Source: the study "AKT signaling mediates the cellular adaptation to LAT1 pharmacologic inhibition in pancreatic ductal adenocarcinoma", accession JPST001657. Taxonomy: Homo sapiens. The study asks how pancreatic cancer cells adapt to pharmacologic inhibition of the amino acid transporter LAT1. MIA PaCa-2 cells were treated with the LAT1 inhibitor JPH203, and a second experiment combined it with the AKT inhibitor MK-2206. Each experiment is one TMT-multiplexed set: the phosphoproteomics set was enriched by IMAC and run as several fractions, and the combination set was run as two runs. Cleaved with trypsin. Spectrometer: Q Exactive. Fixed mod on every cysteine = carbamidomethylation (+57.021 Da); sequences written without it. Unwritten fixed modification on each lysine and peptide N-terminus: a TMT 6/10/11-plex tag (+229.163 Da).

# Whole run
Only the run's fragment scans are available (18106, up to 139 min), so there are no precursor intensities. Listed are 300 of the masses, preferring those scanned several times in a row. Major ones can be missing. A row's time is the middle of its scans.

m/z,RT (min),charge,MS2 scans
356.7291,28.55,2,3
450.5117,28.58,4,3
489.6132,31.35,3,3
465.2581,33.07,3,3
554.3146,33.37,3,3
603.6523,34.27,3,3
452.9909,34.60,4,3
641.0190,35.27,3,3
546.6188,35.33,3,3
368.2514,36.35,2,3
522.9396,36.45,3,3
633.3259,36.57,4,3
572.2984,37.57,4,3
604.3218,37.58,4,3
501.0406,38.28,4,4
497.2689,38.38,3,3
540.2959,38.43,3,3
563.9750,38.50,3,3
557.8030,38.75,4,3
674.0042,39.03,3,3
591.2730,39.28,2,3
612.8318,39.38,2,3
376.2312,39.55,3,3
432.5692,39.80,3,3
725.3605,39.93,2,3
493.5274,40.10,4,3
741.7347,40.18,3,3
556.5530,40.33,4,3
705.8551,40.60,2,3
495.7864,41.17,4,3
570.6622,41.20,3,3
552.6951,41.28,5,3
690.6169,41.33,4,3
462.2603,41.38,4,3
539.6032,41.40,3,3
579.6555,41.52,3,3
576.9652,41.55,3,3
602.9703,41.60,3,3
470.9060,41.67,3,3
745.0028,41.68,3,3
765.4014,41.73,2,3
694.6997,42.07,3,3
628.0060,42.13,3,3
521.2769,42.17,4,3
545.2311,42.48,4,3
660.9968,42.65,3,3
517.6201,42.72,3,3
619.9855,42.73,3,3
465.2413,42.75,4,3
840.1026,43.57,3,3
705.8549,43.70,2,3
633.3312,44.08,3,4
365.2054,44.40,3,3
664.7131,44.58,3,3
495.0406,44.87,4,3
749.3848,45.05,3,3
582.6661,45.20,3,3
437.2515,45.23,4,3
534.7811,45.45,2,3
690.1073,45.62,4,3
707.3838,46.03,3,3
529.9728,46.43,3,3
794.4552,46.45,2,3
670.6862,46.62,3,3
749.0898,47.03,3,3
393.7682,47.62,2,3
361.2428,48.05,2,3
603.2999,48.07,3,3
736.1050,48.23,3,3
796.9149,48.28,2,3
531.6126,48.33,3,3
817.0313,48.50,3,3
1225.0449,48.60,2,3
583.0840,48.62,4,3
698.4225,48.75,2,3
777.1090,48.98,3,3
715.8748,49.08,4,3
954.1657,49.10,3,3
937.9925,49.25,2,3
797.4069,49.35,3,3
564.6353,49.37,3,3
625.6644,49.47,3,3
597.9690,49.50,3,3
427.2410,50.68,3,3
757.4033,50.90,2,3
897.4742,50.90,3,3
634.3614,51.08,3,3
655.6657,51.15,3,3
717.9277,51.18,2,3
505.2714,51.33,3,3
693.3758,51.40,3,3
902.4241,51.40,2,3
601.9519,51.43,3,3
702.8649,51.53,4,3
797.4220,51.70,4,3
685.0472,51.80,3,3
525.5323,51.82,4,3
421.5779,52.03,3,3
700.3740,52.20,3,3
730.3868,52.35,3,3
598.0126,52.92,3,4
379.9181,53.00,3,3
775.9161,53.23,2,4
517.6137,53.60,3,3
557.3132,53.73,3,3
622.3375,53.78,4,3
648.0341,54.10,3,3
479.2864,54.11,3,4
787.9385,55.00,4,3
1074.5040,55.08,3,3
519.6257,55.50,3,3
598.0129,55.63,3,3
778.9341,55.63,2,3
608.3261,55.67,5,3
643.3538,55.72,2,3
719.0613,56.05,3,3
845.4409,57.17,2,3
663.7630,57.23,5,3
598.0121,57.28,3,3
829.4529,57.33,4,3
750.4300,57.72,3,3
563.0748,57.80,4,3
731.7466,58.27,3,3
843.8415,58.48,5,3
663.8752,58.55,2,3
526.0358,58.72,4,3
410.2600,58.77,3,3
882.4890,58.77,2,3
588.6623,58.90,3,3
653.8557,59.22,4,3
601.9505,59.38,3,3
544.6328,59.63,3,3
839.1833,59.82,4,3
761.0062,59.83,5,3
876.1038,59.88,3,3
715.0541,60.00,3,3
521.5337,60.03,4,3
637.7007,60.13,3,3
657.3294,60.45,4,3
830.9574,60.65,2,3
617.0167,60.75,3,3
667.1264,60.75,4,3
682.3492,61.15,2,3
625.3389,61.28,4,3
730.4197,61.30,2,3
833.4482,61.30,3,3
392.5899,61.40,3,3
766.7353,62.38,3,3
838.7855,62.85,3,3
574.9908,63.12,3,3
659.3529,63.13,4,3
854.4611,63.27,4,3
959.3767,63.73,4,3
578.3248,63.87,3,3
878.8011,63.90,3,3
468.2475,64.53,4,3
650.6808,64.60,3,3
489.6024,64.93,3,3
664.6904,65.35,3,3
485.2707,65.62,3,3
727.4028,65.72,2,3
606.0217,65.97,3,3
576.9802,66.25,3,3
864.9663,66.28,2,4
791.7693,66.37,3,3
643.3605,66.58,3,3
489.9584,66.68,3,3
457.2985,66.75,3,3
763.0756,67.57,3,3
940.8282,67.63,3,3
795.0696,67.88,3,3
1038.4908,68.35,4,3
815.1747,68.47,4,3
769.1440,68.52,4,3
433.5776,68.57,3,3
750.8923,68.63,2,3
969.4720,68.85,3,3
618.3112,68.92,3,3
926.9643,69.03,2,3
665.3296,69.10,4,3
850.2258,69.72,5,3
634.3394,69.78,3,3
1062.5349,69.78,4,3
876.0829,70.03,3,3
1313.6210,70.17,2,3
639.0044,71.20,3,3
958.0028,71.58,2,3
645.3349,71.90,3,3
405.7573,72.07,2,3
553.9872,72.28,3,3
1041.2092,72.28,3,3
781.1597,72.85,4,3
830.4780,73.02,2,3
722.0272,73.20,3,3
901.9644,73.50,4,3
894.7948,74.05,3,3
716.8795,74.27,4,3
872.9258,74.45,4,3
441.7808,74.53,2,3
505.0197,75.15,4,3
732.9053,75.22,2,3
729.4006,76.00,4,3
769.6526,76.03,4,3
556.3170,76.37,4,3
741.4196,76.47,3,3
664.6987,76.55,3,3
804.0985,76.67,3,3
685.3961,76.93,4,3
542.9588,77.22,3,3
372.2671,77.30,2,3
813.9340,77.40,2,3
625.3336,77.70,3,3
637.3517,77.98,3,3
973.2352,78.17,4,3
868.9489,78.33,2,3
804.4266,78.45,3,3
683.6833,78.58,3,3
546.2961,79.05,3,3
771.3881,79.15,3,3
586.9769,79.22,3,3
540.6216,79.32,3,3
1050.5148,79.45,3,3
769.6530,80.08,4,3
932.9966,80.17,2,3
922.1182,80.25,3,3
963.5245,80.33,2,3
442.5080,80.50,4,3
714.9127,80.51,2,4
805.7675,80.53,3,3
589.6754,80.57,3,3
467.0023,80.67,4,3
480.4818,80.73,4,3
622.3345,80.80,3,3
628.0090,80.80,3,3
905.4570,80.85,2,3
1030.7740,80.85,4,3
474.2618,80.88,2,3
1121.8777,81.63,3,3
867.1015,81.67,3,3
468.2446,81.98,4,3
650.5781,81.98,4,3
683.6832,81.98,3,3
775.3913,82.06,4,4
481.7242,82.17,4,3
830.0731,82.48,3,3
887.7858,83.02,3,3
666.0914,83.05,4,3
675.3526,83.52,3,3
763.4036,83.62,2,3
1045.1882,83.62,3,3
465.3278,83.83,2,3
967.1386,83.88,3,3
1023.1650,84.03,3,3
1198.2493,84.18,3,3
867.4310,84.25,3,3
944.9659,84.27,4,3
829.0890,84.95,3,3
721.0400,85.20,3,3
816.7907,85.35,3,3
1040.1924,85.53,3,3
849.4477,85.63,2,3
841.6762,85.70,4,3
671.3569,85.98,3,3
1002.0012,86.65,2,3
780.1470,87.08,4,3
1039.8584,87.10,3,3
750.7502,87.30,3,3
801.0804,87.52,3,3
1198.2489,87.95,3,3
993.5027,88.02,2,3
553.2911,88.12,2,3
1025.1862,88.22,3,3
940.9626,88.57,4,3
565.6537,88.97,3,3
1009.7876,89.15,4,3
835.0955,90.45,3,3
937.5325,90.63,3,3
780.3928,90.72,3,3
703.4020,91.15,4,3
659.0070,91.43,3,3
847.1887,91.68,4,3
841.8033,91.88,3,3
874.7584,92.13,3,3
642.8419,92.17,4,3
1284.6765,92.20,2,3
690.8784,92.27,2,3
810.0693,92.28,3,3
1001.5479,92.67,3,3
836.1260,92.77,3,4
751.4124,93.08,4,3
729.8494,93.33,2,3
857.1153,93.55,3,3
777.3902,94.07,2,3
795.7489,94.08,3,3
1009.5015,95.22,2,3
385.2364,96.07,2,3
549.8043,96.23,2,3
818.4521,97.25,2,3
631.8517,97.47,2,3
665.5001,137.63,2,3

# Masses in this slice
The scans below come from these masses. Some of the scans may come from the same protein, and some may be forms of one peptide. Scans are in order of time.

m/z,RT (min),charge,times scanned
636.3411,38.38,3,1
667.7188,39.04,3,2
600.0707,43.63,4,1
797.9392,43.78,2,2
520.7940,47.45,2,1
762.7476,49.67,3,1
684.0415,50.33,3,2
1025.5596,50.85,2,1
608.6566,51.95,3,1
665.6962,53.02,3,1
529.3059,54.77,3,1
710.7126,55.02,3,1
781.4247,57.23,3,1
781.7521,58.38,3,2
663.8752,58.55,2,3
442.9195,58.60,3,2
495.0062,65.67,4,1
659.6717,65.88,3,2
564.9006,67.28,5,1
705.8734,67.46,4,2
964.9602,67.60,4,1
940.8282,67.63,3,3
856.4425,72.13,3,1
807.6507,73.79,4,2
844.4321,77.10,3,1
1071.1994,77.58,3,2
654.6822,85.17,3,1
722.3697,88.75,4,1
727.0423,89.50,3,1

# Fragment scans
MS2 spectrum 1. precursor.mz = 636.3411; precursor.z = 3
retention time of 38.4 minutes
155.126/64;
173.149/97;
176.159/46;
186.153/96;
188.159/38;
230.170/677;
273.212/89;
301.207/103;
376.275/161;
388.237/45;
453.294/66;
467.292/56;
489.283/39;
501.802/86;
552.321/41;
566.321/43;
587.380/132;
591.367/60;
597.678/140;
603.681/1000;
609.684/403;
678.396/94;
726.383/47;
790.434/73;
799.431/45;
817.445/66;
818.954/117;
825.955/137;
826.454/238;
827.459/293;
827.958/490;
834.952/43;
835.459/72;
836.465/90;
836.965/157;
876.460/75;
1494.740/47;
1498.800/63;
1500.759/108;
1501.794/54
Ion assignments: 230.17 (tag ion), 273.21 (a1), 301.21 (b1), 376.28 (y1), 388.24 (b2), 467.29 (b5^2), 489.28 (b3), 501.80 (b6-H3PO4^2), 566.32 (b7-H3PO4^2), 591.37 (y3), 603.68 (p-H3PO4^3), 678.40 (y4), 876.46 (y6-H3PO4)
Candidate: ASTSKS(ph)ESSQK [good]; or ASTS(ph)KSESSQK [speculative]
The fragments leave the site open.

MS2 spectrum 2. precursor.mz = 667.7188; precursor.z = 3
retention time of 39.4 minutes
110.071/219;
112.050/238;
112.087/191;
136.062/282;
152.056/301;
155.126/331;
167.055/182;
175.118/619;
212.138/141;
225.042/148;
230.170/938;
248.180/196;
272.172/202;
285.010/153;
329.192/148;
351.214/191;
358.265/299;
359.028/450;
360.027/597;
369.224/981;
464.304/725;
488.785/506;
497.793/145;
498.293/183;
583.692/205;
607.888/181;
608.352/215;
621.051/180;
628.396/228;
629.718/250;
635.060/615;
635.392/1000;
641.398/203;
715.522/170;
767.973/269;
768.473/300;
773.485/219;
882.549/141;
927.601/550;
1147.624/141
Ion assignments: no ion series assigned
Candidate: unassigned

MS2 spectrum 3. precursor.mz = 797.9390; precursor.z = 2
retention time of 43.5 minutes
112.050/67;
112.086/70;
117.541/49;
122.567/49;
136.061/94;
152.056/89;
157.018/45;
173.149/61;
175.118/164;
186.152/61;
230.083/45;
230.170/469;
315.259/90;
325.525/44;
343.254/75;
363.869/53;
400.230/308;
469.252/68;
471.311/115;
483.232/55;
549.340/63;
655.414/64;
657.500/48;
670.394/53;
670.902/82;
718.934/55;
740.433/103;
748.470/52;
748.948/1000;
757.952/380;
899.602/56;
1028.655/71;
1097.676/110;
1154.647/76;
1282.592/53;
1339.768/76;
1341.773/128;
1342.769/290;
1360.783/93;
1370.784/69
Ion assignments: 112.09 (immonium R-NH3), 175.12 (y1), 230.17 (tag ion), 315.26 (a1), 343.25 (b1), 400.23 (y3), 469.25 (y4-H3PO4), 471.31 (b2), 549.34 (b6-H3PO4^2), 748.95 (p-H3PO4^2), 899.60 (b4), 1028.66 (b5), 1097.68 (b6-H3PO4), 1154.65 (y8-H3PO4)
Candidate: LQAKES(ph)PQR [firm]

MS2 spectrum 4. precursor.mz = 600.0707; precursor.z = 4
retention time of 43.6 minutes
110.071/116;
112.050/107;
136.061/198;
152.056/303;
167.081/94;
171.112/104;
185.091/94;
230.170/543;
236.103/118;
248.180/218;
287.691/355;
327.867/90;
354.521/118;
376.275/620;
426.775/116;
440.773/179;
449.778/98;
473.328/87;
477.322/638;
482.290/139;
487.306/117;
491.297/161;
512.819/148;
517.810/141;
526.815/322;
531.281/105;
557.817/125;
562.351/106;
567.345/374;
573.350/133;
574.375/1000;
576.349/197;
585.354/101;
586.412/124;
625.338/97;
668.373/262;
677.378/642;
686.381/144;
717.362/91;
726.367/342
Ion assignments: 110.07 (immonium H), 167.08 (internal PS-H2O), 171.11 (internal AV), 185.09 (internal PS), 230.17 (tag ion), 287.69 (y3^2), 376.28 (y1), 440.77 (b4-H3PO4^2), 477.32 (y2), 491.30 (b5-H3PO4^2), 526.82 (b6-H3PO4^2), 531.28 (y8^2), 574.38 (y3), 576.35 (b7-H3PO4^2), 625.34 (b7^2), 677.38 (b9-H3PO4^2), 717.36 (b9-H2O^2), 726.37 (b9^2)
Candidate: KSS(ph)HTAVSDPSSTPTK [tentative]; or KS(ph)SHTAVSDPSSTPTK [speculative]; or KSSHT(ph)AVSDPSSTPTK [speculative]
The fragments leave the site open.

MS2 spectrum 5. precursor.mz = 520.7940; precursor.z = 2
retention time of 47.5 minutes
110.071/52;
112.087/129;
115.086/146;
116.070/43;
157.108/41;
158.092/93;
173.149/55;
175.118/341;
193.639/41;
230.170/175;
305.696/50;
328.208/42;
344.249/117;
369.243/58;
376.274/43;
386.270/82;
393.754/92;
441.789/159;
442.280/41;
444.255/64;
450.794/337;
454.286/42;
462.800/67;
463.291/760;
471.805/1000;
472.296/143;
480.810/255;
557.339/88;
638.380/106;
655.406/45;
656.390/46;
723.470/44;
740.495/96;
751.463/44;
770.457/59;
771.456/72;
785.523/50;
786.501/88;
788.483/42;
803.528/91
Ion assignments: no ion series assigned
Candidate: unknown

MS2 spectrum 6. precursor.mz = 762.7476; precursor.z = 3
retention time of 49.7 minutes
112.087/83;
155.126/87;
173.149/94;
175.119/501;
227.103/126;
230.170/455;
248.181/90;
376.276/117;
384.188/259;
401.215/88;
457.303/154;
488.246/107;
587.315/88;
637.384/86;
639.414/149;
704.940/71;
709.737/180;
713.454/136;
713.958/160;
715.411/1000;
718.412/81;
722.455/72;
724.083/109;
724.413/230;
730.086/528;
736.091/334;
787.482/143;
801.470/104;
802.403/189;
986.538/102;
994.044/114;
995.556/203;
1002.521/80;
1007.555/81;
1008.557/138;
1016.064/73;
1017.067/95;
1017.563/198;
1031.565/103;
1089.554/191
Ion assignments: 112.09 (immonium R-NH3), 175.12 (y1), 230.17 (tag ion), 384.19 (y3-NH3), 401.22 (y3), 457.30 (b4-H3PO4^2), 488.25 (y4), 587.32 (y5), 637.38 (b8-H3PO4^2), 730.09 (p-H3PO4^3), 801.47 (b11-H3PO4^2), 802.40 (y7), 1002.52 (y9), 1089.55 (y10)
Candidate: RKTS(ph)SVSSISQVSPER [fair]; or RKT(ph)SSVSSISQVSPER [speculative]
The fragments leave the site open.

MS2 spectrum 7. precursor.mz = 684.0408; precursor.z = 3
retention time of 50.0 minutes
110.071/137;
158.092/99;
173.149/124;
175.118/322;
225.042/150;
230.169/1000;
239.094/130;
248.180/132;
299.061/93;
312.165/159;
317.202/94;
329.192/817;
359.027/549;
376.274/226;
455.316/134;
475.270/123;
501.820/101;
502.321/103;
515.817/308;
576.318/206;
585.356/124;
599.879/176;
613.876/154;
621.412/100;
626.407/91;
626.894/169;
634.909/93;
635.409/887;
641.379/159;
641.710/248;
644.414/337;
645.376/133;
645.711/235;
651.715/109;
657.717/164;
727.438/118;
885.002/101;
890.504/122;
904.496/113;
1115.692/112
Ion assignments: 158.09 (y1-NH3), 175.12 (y1), 230.17 (tag ion), 312.17 (y3-NH3), 317.20 (b1), 329.19 (y3), 475.27 (b3), 515.82 (b6^2), 576.32 (b4), 613.88 (b8^2), 727.44 (b10^2)
Candidate: SGTTPKPVINST(ph)PGR [fair]; or SGTTPKPVINS(ph)TPGR [speculative]
The fragments leave the site open.

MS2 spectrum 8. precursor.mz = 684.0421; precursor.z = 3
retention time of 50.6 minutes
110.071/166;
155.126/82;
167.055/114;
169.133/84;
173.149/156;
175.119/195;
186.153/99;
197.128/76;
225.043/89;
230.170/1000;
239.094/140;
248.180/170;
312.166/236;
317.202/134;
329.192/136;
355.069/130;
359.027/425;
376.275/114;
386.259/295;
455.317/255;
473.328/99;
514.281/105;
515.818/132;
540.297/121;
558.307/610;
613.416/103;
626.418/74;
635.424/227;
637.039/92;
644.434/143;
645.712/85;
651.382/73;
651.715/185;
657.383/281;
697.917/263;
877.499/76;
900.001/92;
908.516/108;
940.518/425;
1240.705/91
Ion assignments: 175.12 (y1), 230.17 (tag ion), 312.17 (y3-NH3), 317.20 (b1), 329.19 (y3), 558.31 (b4-H3PO4), 651.38 (p-H3PO4^3), 697.92 (y11^2), 940.52 (y9)
Candidate: SGTT(ph)PKPVINSTPGR [fair]; or SGT(ph)TPKPVINSTPGR [speculative]
The fragments leave the site open.

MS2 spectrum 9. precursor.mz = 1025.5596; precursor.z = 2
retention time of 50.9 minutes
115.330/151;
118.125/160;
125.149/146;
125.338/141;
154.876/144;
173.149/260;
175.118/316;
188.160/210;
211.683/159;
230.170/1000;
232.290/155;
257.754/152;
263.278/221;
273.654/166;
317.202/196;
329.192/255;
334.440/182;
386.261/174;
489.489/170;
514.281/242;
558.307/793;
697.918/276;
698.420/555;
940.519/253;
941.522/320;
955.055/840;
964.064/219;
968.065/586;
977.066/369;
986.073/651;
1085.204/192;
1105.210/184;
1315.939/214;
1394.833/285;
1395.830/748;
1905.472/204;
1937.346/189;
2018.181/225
Ion assignments: 175.12 (y1), 230.17 (tag ion), 317.20 (b1), 329.19 (y3), 558.31 (b4-H3PO4), 697.92 (y11^2), 940.52 (y9), 1394.83 (y11)
Candidate: SGTT(ph)PKPVINSTPGR [good]

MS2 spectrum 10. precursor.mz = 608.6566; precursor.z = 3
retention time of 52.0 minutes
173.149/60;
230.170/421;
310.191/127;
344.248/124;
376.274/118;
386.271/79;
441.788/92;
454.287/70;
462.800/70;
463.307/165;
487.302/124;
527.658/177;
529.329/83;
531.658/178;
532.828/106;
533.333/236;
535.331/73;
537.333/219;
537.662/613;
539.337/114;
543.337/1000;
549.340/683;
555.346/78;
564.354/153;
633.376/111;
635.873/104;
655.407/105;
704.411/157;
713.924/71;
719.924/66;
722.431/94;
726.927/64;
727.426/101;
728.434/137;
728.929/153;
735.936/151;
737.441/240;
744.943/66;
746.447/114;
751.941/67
Ion assignments: 230.17 (tag ion), 376.27 (y1), 386.27 (b1), 462.80 (b6-H3PO4^2), 463.31 (y2), 487.30 (y7-H3PO4^2), 564.35 (y3), 633.38 (y4-H3PO4), 655.41 (b4-H3PO4), 704.41 (y5-H3PO4)
Candidate: RLSS(ph)LRAS(ph)TSK [fair]; or RLS(ph)SLRAS(ph)TSK [speculative]; or RLSS(ph)LRAST(ph)SK [speculative]
The fragments leave the site open.

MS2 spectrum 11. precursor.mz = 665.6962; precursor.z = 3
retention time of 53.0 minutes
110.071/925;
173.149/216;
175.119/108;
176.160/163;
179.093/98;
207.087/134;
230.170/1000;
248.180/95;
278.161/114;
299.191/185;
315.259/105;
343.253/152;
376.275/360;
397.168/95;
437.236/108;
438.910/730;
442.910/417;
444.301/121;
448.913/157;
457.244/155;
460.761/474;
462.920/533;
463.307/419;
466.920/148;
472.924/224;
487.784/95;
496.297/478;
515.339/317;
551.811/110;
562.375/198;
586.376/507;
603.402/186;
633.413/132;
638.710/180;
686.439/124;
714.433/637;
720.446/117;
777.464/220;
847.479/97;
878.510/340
Ion assignments: 110.07 (immonium H), 230.17 (tag ion), 315.26 (a1), 343.25 (b1), 376.28 (y1), 444.30 (b2), 460.76 (b7-H3PO4^2), 463.31 (y2), 515.34 (b3), 562.38 (y3), 586.38 (b4), 633.41 (y4), 686.44 (a5), 714.43 (b5), 720.45 (y5), 777.46 (y6), 878.51 (y7)
Candidate: ITAAQHS(ph)VTGSAVSK [firm]

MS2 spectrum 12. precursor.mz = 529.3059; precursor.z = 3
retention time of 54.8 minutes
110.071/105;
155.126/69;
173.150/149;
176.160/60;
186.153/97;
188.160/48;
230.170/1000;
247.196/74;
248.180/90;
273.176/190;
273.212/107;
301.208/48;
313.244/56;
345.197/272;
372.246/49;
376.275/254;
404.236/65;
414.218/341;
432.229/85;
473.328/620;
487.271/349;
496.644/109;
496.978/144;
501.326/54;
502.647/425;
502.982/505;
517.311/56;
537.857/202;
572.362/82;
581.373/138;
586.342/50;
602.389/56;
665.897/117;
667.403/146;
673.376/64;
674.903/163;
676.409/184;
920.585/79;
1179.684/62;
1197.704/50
Ion assignments: 230.17 (tag ion), 345.20 (b1), 376.28 (y1), 414.22 (b2-H3PO4), 473.33 (y2), 496.64 (p-H3PO4^3), 496.98 (p-H3PO4^3+i), 537.86 (y5^2), 572.36 (y6-H3PO4^2), 602.39 (internal PFK)
Candidate: DS(ph)PFKPK [firm]

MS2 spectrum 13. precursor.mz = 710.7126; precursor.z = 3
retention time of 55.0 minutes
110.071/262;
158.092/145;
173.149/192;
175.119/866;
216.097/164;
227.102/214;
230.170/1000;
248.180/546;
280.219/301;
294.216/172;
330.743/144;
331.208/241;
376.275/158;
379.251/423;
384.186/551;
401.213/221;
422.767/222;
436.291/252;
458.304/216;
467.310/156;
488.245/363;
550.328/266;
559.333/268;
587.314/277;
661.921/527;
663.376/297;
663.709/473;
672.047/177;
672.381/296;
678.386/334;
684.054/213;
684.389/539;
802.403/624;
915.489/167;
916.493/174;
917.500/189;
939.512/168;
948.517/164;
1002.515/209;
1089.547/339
Ion assignments: 158.09 (y1-NH3), 175.12 (y1), 230.17 (tag ion), 294.22 (b1^2), 379.25 (b3-H3PO4^2), 384.19 (y3-NH3), 401.21 (y3), 422.77 (b4-H3PO4^2), 488.25 (y4), 559.33 (b7-H3PO4^2), 587.31 (y5), 802.40 (y7), 915.49 (y8), 916.49 (y8+i), 917.50 (y8+2i), 1002.52 (y9), 1089.55 (y10)
Candidate: KTS(ph)SVSSISQVSPER [fair]; or KT(ph)SSVSSISQVSPER [speculative]; or KTSS(ph)VSSISQVSPER [speculative]
The fragments leave the site open.

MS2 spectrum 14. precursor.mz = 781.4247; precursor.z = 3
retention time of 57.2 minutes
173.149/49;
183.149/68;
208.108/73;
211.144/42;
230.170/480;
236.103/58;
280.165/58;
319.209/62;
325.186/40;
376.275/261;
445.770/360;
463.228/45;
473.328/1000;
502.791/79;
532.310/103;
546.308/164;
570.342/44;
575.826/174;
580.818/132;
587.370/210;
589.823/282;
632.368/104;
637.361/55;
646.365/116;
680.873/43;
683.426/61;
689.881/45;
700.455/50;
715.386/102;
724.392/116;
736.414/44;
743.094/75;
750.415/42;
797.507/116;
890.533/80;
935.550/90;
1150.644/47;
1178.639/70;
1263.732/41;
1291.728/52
Ion assignments: 183.15 (internal PL-CO), 211.14 (internal PL), 230.17 (tag ion), 325.19 (internal PLN), 376.28 (y1), 445.77 (b4^2), 473.33 (y2), 502.79 (b5^2), 546.31 (b6^2), 570.34 (y3-NH3), 580.82 (b7-H2O^2), 587.37 (y3), 589.82 (b7^2), 637.36 (b8-H2O^2), 646.37 (b8^2), 680.87 (b9-H2O^2), 683.43 (y4-NH3), 689.88 (b9^2), 700.46 (y4), 724.39 (b10-H3PO4^2), 797.51 (y5), 890.53 (b4), 1150.64 (a7), 1178.64 (b7), 1263.73 (a8), 1291.73 (b8)
Candidate: SKTDNSSLSS(ph)PLNPK [good]; or SKTDNSSLS(ph)SPLNPK [speculative]
The fragments leave the site open.

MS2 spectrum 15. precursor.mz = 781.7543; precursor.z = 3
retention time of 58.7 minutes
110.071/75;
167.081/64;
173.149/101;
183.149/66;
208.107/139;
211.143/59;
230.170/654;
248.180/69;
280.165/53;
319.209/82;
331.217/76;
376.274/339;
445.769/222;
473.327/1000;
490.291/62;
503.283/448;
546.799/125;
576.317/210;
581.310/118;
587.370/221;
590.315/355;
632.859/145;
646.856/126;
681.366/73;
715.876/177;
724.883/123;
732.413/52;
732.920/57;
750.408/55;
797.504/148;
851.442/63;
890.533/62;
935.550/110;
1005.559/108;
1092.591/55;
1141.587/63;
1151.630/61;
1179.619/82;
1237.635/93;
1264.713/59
Against scan 14, the neutral mass is about 0.99 Da heavier. The peaks in common include that scan's b4, b4^2, y1, y2, y3 and y5. Shifted by that mass, divided by the ion's charge: that scan's b5^2 to 503.28, b6^2 to 546.80, b7 to 1179.62, b7^2 to 590.32, b8^2 to 646.86.
Ion assignments: 183.15 (internal PL-CO), 211.14 (internal PL), 230.17 (tag ion), 376.27 (y1), 445.77 (b4^2), 473.33 (y2), 503.28 (b5^2), 546.80 (b6^2), 581.31 (b7-H2O^2), 587.37 (y3), 590.32 (b7^2), 646.86 (b8^2), 681.37 (b9-H3PO4^2), 724.88 (b10-H3PO4^2), 797.50 (y5), 890.53 (b4), 1005.56 (b5), 1092.59 (b6), 1151.63 (a7), 1179.62 (b7)
Candidate: SKTDN(deam)SSLS(ph)SPLNPK [good]

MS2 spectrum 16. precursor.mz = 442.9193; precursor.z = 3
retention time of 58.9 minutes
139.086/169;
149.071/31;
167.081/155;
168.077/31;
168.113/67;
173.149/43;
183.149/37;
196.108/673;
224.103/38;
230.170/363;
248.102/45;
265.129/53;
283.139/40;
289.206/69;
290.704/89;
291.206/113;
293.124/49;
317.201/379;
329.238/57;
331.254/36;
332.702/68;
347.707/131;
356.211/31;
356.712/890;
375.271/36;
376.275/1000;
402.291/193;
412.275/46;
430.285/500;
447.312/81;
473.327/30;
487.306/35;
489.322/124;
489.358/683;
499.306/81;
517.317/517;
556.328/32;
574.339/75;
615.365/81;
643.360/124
Ion assignments: 230.17 (tag ion), 289.21 (a1), 317.20 (b1), 376.28 (y1), 402.29 (a2), 412.28 (b2-H2O), 430.29 (b2), 489.32 (a3), 489.36 (y2), 499.31 (b3-H2O), 517.32 (b3), 556.33 (b4-H2O), 574.34 (b4), 643.36 (b5-H3PO4)
Candidate: SLSGS(ph)PLK [firm]

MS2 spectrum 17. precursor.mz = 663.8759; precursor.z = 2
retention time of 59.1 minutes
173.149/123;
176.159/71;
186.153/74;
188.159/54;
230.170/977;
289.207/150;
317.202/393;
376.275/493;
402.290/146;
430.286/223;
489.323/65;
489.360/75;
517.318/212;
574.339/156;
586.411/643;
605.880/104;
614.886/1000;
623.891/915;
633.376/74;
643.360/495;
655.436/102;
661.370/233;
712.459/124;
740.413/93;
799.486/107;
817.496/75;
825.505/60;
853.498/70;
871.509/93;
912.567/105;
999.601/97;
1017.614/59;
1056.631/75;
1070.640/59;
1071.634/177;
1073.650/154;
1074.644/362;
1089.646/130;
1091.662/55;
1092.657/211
The same neutral mass as scan 16, at another charge and at about the same time. Recurring here: scan 16's b1, b2, b3, b4, y1 and y2.
Ion assignments: 230.17 (tag ion), 289.21 (a1), 317.20 (b1), 376.28 (y1), 402.29 (a2), 430.29 (b2), 489.32 (a3), 489.36 (y2), 517.32 (b3), 574.34 (b4), 586.41 (y3), 614.89 (p-H3PO4^2), 643.36 (b5-H3PO4), 655.44 (y4-H3PO4), 712.46 (y5-H3PO4), 740.41 (b6-H3PO4), 799.49 (y6-H3PO4), 853.50 (b7-H3PO4), 912.57 (y7-H3PO4)
Candidate: SLSGS(ph)PLK [firm]

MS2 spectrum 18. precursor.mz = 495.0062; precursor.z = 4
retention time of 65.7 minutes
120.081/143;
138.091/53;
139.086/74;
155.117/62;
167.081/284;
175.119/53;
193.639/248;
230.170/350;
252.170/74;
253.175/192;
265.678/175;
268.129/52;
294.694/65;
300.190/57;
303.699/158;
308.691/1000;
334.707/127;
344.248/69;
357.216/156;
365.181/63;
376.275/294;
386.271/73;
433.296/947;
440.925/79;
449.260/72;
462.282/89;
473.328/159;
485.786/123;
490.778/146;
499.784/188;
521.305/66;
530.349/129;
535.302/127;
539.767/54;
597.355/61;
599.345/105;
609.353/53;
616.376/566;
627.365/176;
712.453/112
Ion assignments: 120.08 (immonium F), 193.64 (b1^2), 230.17 (tag ion), 265.68 (y3^2), 300.19 (y4-H3PO4^2), 308.69 (b3-H3PO4^2), 357.22 (b4-H3PO4^2), 376.28 (y1), 386.27 (b1), 433.30 (y2), 449.26 (b6-H3PO4^2), 499.78 (b7-H3PO4^2), 530.35 (y3), 535.30 (b8-H3PO4^2), 539.77 (b7-H2O^2), 616.38 (b3-H3PO4), 712.45 (y5-H3PO4)
Candidate: RFT(ph)PPSTALS(ph)PGK [firm]

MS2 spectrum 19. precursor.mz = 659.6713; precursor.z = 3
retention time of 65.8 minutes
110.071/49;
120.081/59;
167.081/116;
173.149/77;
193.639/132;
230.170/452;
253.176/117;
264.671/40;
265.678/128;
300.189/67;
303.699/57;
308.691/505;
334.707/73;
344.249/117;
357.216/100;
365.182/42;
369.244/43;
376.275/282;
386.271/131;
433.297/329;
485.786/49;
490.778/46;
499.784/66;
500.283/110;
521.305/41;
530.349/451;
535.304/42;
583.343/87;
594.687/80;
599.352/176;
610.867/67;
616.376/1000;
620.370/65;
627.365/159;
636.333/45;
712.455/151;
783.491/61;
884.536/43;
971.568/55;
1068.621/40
Same neutral mass as scan 18, in a different charge state and at about the same time. Shared peaks include that scan's b1, b1^2, y1, y2, y3 and y3^2.
Ion assignments: 120.08 (immonium F), 193.64 (b1^2), 230.17 (tag ion), 265.68 (y3^2), 300.19 (y4-H3PO4^2), 308.69 (b3-H3PO4^2), 357.22 (b4-H3PO4^2), 376.28 (y1), 386.27 (b1), 433.30 (y2), 499.78 (b7-H3PO4^2), 530.35 (y3), 535.30 (b8-H3PO4^2), 583.34 (y10-H3PO4^2), 616.38 (b3-H3PO4), 712.46 (y5-H3PO4), 783.49 (y6-H3PO4), 884.54 (y7-H3PO4), 971.57 (y8-H3PO4), 1068.62 (y9-H3PO4)
Candidate: RFT(ph)PPSTALS(ph)PGK [firm]

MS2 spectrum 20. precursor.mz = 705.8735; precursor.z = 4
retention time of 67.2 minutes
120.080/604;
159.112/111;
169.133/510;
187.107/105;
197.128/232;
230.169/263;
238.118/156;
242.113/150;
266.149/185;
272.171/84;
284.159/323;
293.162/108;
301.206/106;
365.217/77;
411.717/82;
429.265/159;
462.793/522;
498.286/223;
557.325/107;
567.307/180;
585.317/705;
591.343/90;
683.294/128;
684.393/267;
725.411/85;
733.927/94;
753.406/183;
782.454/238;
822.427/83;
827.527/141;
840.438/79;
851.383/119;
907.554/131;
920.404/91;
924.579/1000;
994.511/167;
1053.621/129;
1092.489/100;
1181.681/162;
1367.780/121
Ion assignments: 120.08 (immonium F), 159.11 (internal VS-CO), 169.13 (internal PV-CO), 187.11 (internal VS), 197.13 (internal PV), 230.17 (tag ion), 266.15 (internal PVS-H2O), 272.17 (y2), 284.16 (internal PVS), 301.21 (b1), 429.27 (b2), 462.79 (y6^2), 498.29 (b3-H3PO4), 585.32 (b4-H3PO4), 591.34 (y8^2), 683.29 (b4), 684.39 (y10^2), 725.41 (y11-NH3^2), 733.93 (y11^2), 753.41 (b6-H3PO4), 782.45 (y12^2), 827.53 (y5), 840.44 (b7-H3PO4), 851.38 (b6), 907.55 (y6-NH3), 920.40 (b7-H2O), 924.58 (y6), 1053.62 (y7), 1092.49 (b9-H2O), 1181.68 (y8), 1367.78 (y10)
Candidate: AQS(ph)SPASATFPVSVQEPPTKPR [fair]; or AQSS(ph)PASATFPVSVQEPPTKPR [speculative]
The fragments leave the site open.

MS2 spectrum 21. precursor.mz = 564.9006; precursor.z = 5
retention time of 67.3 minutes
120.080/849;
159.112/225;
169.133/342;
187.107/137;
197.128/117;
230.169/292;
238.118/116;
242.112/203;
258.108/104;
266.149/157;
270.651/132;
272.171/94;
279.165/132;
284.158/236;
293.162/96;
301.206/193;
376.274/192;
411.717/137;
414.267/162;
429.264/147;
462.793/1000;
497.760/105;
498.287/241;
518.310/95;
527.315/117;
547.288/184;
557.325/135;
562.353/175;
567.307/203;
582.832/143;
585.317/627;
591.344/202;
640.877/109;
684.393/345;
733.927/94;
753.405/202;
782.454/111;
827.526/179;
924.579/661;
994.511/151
Ion assignments: 120.08 (immonium F), 159.11 (internal VS-CO), 169.13 (internal PV-CO), 187.11 (internal VS), 197.13 (internal PV), 230.17 (tag ion), 258.11 (internal QE), 266.15 (internal PVS-H2O), 272.17 (y2), 284.16 (internal PVS), 301.21 (b1), 414.27 (y5^2), 429.26 (b2), 462.79 (y6^2), 498.29 (b3-H3PO4), 518.31 (y7-H2O^2), 527.32 (y7^2), 582.83 (y8-NH3^2), 585.32 (b4-H3PO4), 591.34 (y8^2), 640.88 (y9^2), 684.39 (y10^2), 733.93 (y11^2), 753.41 (b6-H3PO4), 782.45 (y12^2), 827.53 (y5), 924.58 (y6)
Candidate: AQS(ph)SPASATFPVSVQEPPTKPR [fair]; or AQSS(ph)PASATFPVSVQEPPTKPR [speculative]
The fragments leave the site open.

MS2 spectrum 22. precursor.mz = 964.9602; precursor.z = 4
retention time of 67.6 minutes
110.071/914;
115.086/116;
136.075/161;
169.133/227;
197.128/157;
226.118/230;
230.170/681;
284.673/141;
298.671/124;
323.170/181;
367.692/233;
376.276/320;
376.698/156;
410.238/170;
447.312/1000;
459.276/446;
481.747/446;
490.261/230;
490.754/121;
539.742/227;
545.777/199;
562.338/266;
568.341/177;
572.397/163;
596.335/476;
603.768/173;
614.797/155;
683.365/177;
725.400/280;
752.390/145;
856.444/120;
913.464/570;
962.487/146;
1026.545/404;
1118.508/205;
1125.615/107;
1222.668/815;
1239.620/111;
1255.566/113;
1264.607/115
Ion assignments: 110.07 (immonium H), 136.08 (immonium Y), 169.13 (internal PV-CO), 197.13 (internal PV), 226.12 (internal PQ), 230.17 (tag ion), 298.67 (b3^2), 323.17 (internal PPQ), 376.28 (y1), 376.70 (b5-H3PO4^2), 447.31 (y2), 459.28 (b2), 490.75 (b7-H3PO4^2), 539.74 (b7^2), 562.34 (y3), 568.34 (a3), 596.34 (b3), 603.77 (b8^2), 683.37 (b4), 725.40 (y4), 752.39 (b5-H3PO4), 856.44 (y5), 913.46 (y6), 1026.55 (y7), 1125.62 (y8), 1222.67 (y9)
Candidate: TQHSS(ph)LDQSSPPQSGVSTSYNHPVLGMYDAK [good]

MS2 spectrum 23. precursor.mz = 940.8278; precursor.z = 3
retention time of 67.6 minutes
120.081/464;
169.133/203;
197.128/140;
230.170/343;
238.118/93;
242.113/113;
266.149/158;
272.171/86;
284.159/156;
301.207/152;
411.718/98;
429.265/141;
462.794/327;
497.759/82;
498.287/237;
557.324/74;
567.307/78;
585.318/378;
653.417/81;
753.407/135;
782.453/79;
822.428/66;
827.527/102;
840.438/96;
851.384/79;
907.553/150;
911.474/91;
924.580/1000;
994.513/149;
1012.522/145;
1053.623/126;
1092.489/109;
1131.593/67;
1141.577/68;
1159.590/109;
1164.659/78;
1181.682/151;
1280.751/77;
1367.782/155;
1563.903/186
Ion assignments: 120.08 (immonium F), 169.13 (internal PV-CO), 197.13 (internal PV), 230.17 (tag ion), 266.15 (internal PVS-H2O), 272.17 (y2), 284.16 (internal PVS), 301.21 (b1), 429.27 (b2), 462.79 (y6^2), 498.29 (b3-H2O), 585.32 (b4-H3PO4), 653.42 (internal PPTK), 753.41 (b6-H3PO4), 782.45 (y12^2), 827.53 (y5), 840.44 (b7-H3PO4), 851.38 (b6), 907.55 (y6-NH3), 911.47 (b8-H3PO4), 924.58 (y6), 1012.52 (b9-H3PO4), 1053.62 (y7), 1092.49 (b9-H2O), 1159.59 (b10-H3PO4), 1164.66 (y8-NH3), 1181.68 (y8), 1280.75 (y9), 1367.78 (y10), 1563.90 (y12)
Candidate: AQSS(ph)PASATFPVSVQEPPTKPR [tentative]; or AQS(ph)SPASATFPVSVQEPPTKPR [tentative]
The fragments leave the site open.

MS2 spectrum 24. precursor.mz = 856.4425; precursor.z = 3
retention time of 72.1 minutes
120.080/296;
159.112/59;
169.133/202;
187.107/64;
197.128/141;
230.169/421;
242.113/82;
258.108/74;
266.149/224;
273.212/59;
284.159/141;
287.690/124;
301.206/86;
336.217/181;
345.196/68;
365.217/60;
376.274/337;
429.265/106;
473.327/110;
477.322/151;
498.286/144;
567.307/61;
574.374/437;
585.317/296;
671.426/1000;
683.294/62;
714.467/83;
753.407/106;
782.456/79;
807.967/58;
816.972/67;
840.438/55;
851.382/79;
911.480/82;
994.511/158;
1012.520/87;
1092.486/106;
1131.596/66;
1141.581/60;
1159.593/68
Ion assignments: 120.08 (immonium F), 159.11 (internal VS-CO), 169.13 (internal PV-CO), 187.11 (internal VS), 197.13 (internal PV), 230.17 (tag ion), 258.11 (internal QE), 266.15 (internal PVS-H2O), 273.21 (a1), 284.16 (internal PVS), 287.69 (y3^2), 301.21 (b1), 336.22 (y4^2), 376.27 (y1), 429.27 (b2), 477.32 (y2), 498.29 (b3-H3PO4), 574.37 (y3), 585.32 (b4-H3PO4), 671.43 (y4), 683.29 (b4), 753.41 (b6-H3PO4), 782.46 (y5-H2O), 840.44 (b7-H3PO4), 851.38 (b6), 911.48 (b8-H3PO4), 1012.52 (b9-H3PO4), 1092.49 (b9-H2O), 1159.59 (b10-H3PO4)
Candidate: AQS(ph)SPASATFPVSVQEPPTK [tentative]; or AQSS(ph)PASATFPVSVQEPPTK [tentative]
The fragments leave the site open.

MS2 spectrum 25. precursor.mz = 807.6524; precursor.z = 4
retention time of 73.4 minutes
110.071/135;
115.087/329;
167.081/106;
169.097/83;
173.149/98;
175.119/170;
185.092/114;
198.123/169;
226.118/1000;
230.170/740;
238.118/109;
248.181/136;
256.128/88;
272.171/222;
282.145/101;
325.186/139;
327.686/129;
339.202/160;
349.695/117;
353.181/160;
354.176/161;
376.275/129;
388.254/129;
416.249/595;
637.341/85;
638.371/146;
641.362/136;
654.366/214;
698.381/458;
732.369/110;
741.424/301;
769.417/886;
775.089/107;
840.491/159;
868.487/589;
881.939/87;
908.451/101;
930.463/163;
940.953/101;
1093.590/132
Ion assignments: 167.08 (internal PS-H2O), 169.10 (internal AP), 175.12 (y1), 185.09 (internal PS), 198.12 (internal PQ-CO), 226.12 (internal PQ), 230.17 (tag ion), 238.12 (internal PSA-H2O), 256.13 (internal PSA), 272.17 (y2), 282.15 (internal PPS), 325.19 (internal VPQ), 327.69 (y5^2), 339.20 (internal PQL), 353.18 (internal PPSA), 354.18 (internal PQGA), 388.25 (a1), 416.25 (b1), 637.34 (y5-NH3), 641.36 (b3), 654.37 (y5), 698.38 (b4), 741.42 (a5), 769.42 (b5), 840.49 (a6), 868.49 (b6), 1093.59 (b8)
Candidate: WPQGAVPQLPPSAPATSEM(ox)TTT(ph)PERPR [tentative]; or WPQGAVPQLPPSAPATS(ph)EM(ox)TTTPERPR [speculative]; or WPQGAVPQLPPS(ph)APATSEM(ox)TTTPERPR [speculative]; or WPQGAVPQLPPSAPAT(ph)SEM(ox)TTTPERPR [speculative]
The fragments leave the site open.

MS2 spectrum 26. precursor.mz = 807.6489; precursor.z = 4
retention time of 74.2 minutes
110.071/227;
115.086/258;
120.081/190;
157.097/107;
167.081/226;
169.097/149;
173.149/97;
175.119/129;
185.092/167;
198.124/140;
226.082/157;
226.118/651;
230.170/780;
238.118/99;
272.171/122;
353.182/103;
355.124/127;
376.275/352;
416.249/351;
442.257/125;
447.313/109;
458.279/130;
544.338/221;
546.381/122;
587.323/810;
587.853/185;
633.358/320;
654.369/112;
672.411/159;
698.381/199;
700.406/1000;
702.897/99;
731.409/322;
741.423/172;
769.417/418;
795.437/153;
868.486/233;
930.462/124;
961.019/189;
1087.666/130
Ion assignments: 175.12 (y1), 230.17 (tag ion), 272.17 (y2), 416.25 (b1), 654.37 (y5), 698.38 (b4), 741.42 (a5), 769.42 (b5), 868.49 (b6)
Candidate: WPQGAVPQLPPSAPATS(ph)EM(ox)TTTPERPR [speculative]; or WPQGAVPQLPPSAPATSEM(ox)TTT(ph)PERPR [speculative]; or WPQGAVPQLPPS(ph)APATSEM(ox)TTTPERPR [speculative]; or WPQGAVPQLPPSAPAT(ph)SEM(ox)TTTPERPR [speculative]
The fragments leave the site open.

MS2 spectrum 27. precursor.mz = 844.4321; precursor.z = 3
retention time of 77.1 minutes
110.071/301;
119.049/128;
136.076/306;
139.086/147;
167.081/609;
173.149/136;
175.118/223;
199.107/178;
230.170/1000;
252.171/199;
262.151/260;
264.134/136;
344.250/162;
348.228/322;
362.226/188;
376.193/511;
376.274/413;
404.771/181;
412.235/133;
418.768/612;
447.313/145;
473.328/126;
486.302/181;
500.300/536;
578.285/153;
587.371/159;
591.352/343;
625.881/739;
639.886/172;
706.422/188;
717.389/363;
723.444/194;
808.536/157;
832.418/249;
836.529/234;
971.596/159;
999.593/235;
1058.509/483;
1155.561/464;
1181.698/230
Ion assignments: 110.07 (immonium H), 136.08 (immonium Y), 175.12 (y1), 230.17 (tag ion), 262.15 (y2), 362.23 (b4^2), 376.19 (y3), 418.77 (b5^2), 500.30 (b6^2), 578.29 (y10^2), 591.35 (b8-H3PO4^2), 706.42 (b4-NH3), 717.39 (y6), 723.44 (b4), 808.54 (a5), 832.42 (y7), 836.53 (b5), 971.60 (a6), 999.59 (b6), 1058.51 (y9), 1155.56 (y10), 1181.70 (b8-H3PO4)
Candidate: RHTVLYIS(ph)PPPEDLLDNSR [firm]

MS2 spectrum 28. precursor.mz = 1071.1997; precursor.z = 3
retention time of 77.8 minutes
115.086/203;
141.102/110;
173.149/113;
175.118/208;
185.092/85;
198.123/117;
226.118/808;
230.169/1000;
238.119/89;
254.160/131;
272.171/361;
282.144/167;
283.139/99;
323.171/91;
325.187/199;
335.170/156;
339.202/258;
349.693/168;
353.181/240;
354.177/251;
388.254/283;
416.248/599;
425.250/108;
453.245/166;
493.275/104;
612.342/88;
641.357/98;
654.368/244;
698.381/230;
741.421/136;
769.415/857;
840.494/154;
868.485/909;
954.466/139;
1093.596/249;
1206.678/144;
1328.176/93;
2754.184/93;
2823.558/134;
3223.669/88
Ion assignments: 175.12 (y1), 185.09 (internal PS), 198.12 (internal PQ-CO), 226.12 (internal PQ), 230.17 (tag ion), 254.16 (y2-H2O), 272.17 (y2), 282.14 (internal PPS), 283.14 (internal PQG), 325.19 (internal VPQ), 339.20 (internal PQL), 353.18 (internal PPSA), 354.18 (internal PQGA), 388.25 (a1), 416.25 (b1), 453.25 (internal PQGAV), 641.36 (b3), 654.37 (y5), 698.38 (b4), 741.42 (a5), 769.42 (b5), 840.49 (a6), 868.49 (b6), 954.47 (y18-H3PO4^2), 1093.60 (b8), 1206.68 (b9)
Candidate: WPQGAVPQLPPSAPATSEMTTT(ph)PERPR [tentative]; or WPQGAVPQLPPSAPATS(ph)EMTTTPERPR [speculative]; or WPQGAVPQLPPSAPATSEMTT(ph)TPERPR [speculative]; or WPQGAVPQLPPSAPATSEMT(ph)TTPERPR [speculative]
The fragments leave the site open.

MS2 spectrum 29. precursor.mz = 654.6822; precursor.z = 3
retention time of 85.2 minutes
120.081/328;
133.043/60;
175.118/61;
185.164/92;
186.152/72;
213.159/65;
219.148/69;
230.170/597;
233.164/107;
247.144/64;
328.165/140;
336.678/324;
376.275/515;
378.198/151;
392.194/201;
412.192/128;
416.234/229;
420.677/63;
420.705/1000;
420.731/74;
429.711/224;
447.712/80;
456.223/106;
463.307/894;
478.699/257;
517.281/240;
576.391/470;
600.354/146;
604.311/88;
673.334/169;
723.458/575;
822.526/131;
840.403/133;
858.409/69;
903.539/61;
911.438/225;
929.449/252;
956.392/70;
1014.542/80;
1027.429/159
Ion assignments: 120.08 (immonium F), 185.16 (internal LV-CO), 213.16 (internal LV), 219.15 (internal VF-CO), 230.17 (tag ion), 247.14 (internal VF), 376.28 (y1), 416.23 (b2), 463.31 (y2), 517.28 (b3), 576.39 (y3), 604.31 (b4), 673.33 (b5-H3PO4), 723.46 (y4), 822.53 (y5), 858.41 (b7-H3PO4), 929.45 (b8-H3PO4), 956.39 (b7), 1027.43 (b8)
Candidate: ADTSS(ph)QGALVFLSK [good]; or ADTS(ph)SQGALVFLSK [speculative]
The fragments leave the site open.

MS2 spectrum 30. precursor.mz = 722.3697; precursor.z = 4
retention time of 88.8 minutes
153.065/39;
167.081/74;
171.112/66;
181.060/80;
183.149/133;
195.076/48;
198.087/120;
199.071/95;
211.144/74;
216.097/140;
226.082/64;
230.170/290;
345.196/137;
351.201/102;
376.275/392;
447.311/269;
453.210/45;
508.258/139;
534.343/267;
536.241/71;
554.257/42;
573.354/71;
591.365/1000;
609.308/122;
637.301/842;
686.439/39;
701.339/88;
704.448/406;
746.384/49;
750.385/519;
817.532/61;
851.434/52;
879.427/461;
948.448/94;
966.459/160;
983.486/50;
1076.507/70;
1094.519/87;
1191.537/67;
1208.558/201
Ion assignments: 171.11 (internal LG), 183.15 (internal PL-CO), 198.09 (internal SQ-H2O), 211.14 (internal PL), 216.10 (internal SQ), 230.17 (tag ion), 345.20 (b1), 376.28 (y1), 447.31 (y2), 508.26 (b2), 534.34 (y3), 573.35 (y4-H2O), 591.37 (y4), 609.31 (a3), 637.30 (b3), 686.44 (y5-H2O), 704.45 (y5), 750.39 (b4), 817.53 (y6), 851.43 (a5), 879.43 (b5), 948.45 (b6-H2O), 966.46 (b6), 1076.51 (b7-H2O), 1094.52 (b7), 1191.54 (b8-NH3), 1208.56 (b8)
Candidate: DYEIESQNPLAS(ph)PTNTLLGSAK [fair]; or DYEIESQNPLASPT(ph)NTLLGSAK [speculative]; or DYEIESQNPLASPTNT(ph)LLGSAK [speculative]
The fragments leave the site open.

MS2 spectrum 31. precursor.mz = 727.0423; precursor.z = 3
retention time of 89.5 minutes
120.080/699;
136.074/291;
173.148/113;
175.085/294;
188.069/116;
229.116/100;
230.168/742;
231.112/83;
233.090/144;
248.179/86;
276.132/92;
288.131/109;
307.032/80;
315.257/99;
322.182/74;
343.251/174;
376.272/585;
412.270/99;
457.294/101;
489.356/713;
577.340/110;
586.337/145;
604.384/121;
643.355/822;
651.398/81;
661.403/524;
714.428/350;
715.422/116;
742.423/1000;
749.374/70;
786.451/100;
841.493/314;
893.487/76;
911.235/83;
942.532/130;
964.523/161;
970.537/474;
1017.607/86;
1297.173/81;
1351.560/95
Ion assignments: 120.08 (immonium F), 136.07 (immonium Y), 229.12 (internal VE), 230.17 (tag ion), 315.26 (a1), 343.25 (b1), 376.27 (y1), 457.29 (b2), 489.36 (y2), 586.34 (b3), 604.38 (y3), 643.36 (b4), 661.40 (y4), 714.43 (a5), 742.42 (b5), 841.49 (b6), 893.49 (y6-H3PO4), 942.53 (a7), 964.52 (y7-H3PO4), 970.54 (b7)
Candidate: LNEGVVEFAS(ph)YGDLK [firm]

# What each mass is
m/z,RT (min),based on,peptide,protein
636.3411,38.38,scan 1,ASTSKS(ph)ESSQK (site uncertain),RPS6
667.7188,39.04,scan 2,unknown,-
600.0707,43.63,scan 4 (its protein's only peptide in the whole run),KSS(ph)HTAVSDPSSTPTK (site uncertain),CLOCK (rests on one peptide)
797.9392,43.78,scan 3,LQAKES(ph)PQR,WDR43
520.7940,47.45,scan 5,unknown,-
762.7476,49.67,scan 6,RKTS(ph)SVSSISQVSPER (site uncertain),PI4KA
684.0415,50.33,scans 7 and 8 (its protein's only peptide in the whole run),SGTTPKPVINST(ph)PGR (site uncertain),CDC5L (rests on one peptide)
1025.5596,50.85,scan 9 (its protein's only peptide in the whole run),SGTT(ph)PKPVINSTPGR,CDC5L (rests on one peptide)
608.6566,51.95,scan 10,RLSS(ph)LRAS(ph)TSK (site uncertain),RPS6
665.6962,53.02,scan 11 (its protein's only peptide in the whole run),ITAAQHS(ph)VTGSAVSK,PICALM (rests on one peptide)
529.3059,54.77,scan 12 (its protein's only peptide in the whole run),DS(ph)PFKPK,RBBP5 (rests on one peptide)
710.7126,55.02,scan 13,KTS(ph)SVSSISQVSPER (site uncertain),PI4KA
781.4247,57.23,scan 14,SKTDNSSLSS(ph)PLNPK (site uncertain),BAZ1B
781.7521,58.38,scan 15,SKTDN(deam)SSLS(ph)SPLNPK,BAZ1B
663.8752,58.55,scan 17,SLSGS(ph)PLK,BAZ1B
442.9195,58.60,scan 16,SLSGS(ph)PLK,BAZ1B
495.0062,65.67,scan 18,RFT(ph)PPSTALS(ph)PGK,RUNX1
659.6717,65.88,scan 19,RFT(ph)PPSTALS(ph)PGK,RUNX1
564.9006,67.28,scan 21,AQS(ph)SPASATFPVSVQEPPTKPR (site uncertain),HDAC4
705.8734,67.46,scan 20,AQS(ph)SPASATFPVSVQEPPTKPR (site uncertain),HDAC4
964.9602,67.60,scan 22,TQHSS(ph)LDQSSPPQSGVSTSYNHPVLGMYDAK,HDAC4
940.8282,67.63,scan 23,AQSS(ph)PASATFPVSVQEPPTKPR (site uncertain),HDAC4
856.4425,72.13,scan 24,AQS(ph)SPASATFPVSVQEPPTK (site uncertain),HDAC4
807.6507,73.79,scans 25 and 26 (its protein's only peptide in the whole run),WPQGAVPQLPPSAPATSEM(ox)TTT(ph)PERPR (only a guess),"CAD, if the peptide is right (rests on one peptide)"
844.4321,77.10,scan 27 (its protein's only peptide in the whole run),RHTVLYIS(ph)PPPEDLLDNSR,NFAT5 (rests on one peptide)
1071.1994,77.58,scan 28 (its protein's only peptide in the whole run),WPQGAVPQLPPSAPATSEMTTT(ph)PERPR (site uncertain),CAD (rests on one peptide)
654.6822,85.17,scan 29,ADTSS(ph)QGALVFLSK (site uncertain),NUFIP2
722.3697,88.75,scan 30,DYEIESQNPLAS(ph)PTNTLLGSAK (site uncertain),NUFIP2
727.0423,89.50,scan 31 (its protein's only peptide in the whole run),LNEGVVEFAS(ph)YGDLK,SRSF5 (rests on one peptide)

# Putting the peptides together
- Scans 1 and 10: 2 peptides of Small ribosomal subunit protein eS6 (RPS6, P62753). These scans cover residues 233-249 of its 249 residues.
- Scans 6 and 13: 2 peptides of Phosphatidylinositol 4-kinase alpha (PI4KA, P42356). These scans cover residues 253-268 of its 2102 residues.
- Scans 14, 15, 16 and 17: 2 peptides of Tyrosine-protein kinase BAZ1B (BAZ1B, Q9UIG0). These scans cover residues 321-335 and 345-352 of its 1483 residues.
- Scans 20, 21, 22, 23 and 24: 3 peptides of Histone deacetylase 4 (HDAC4, P56524). These scans cover residues 206-236 and 630-651 of its 1084 residues.
- Scans 29 and 30: 2 peptides of FMR1-interacting protein NUFIP2 (NUFIP2, Q7Z417). These scans cover residues 604-639 of its 695 residues.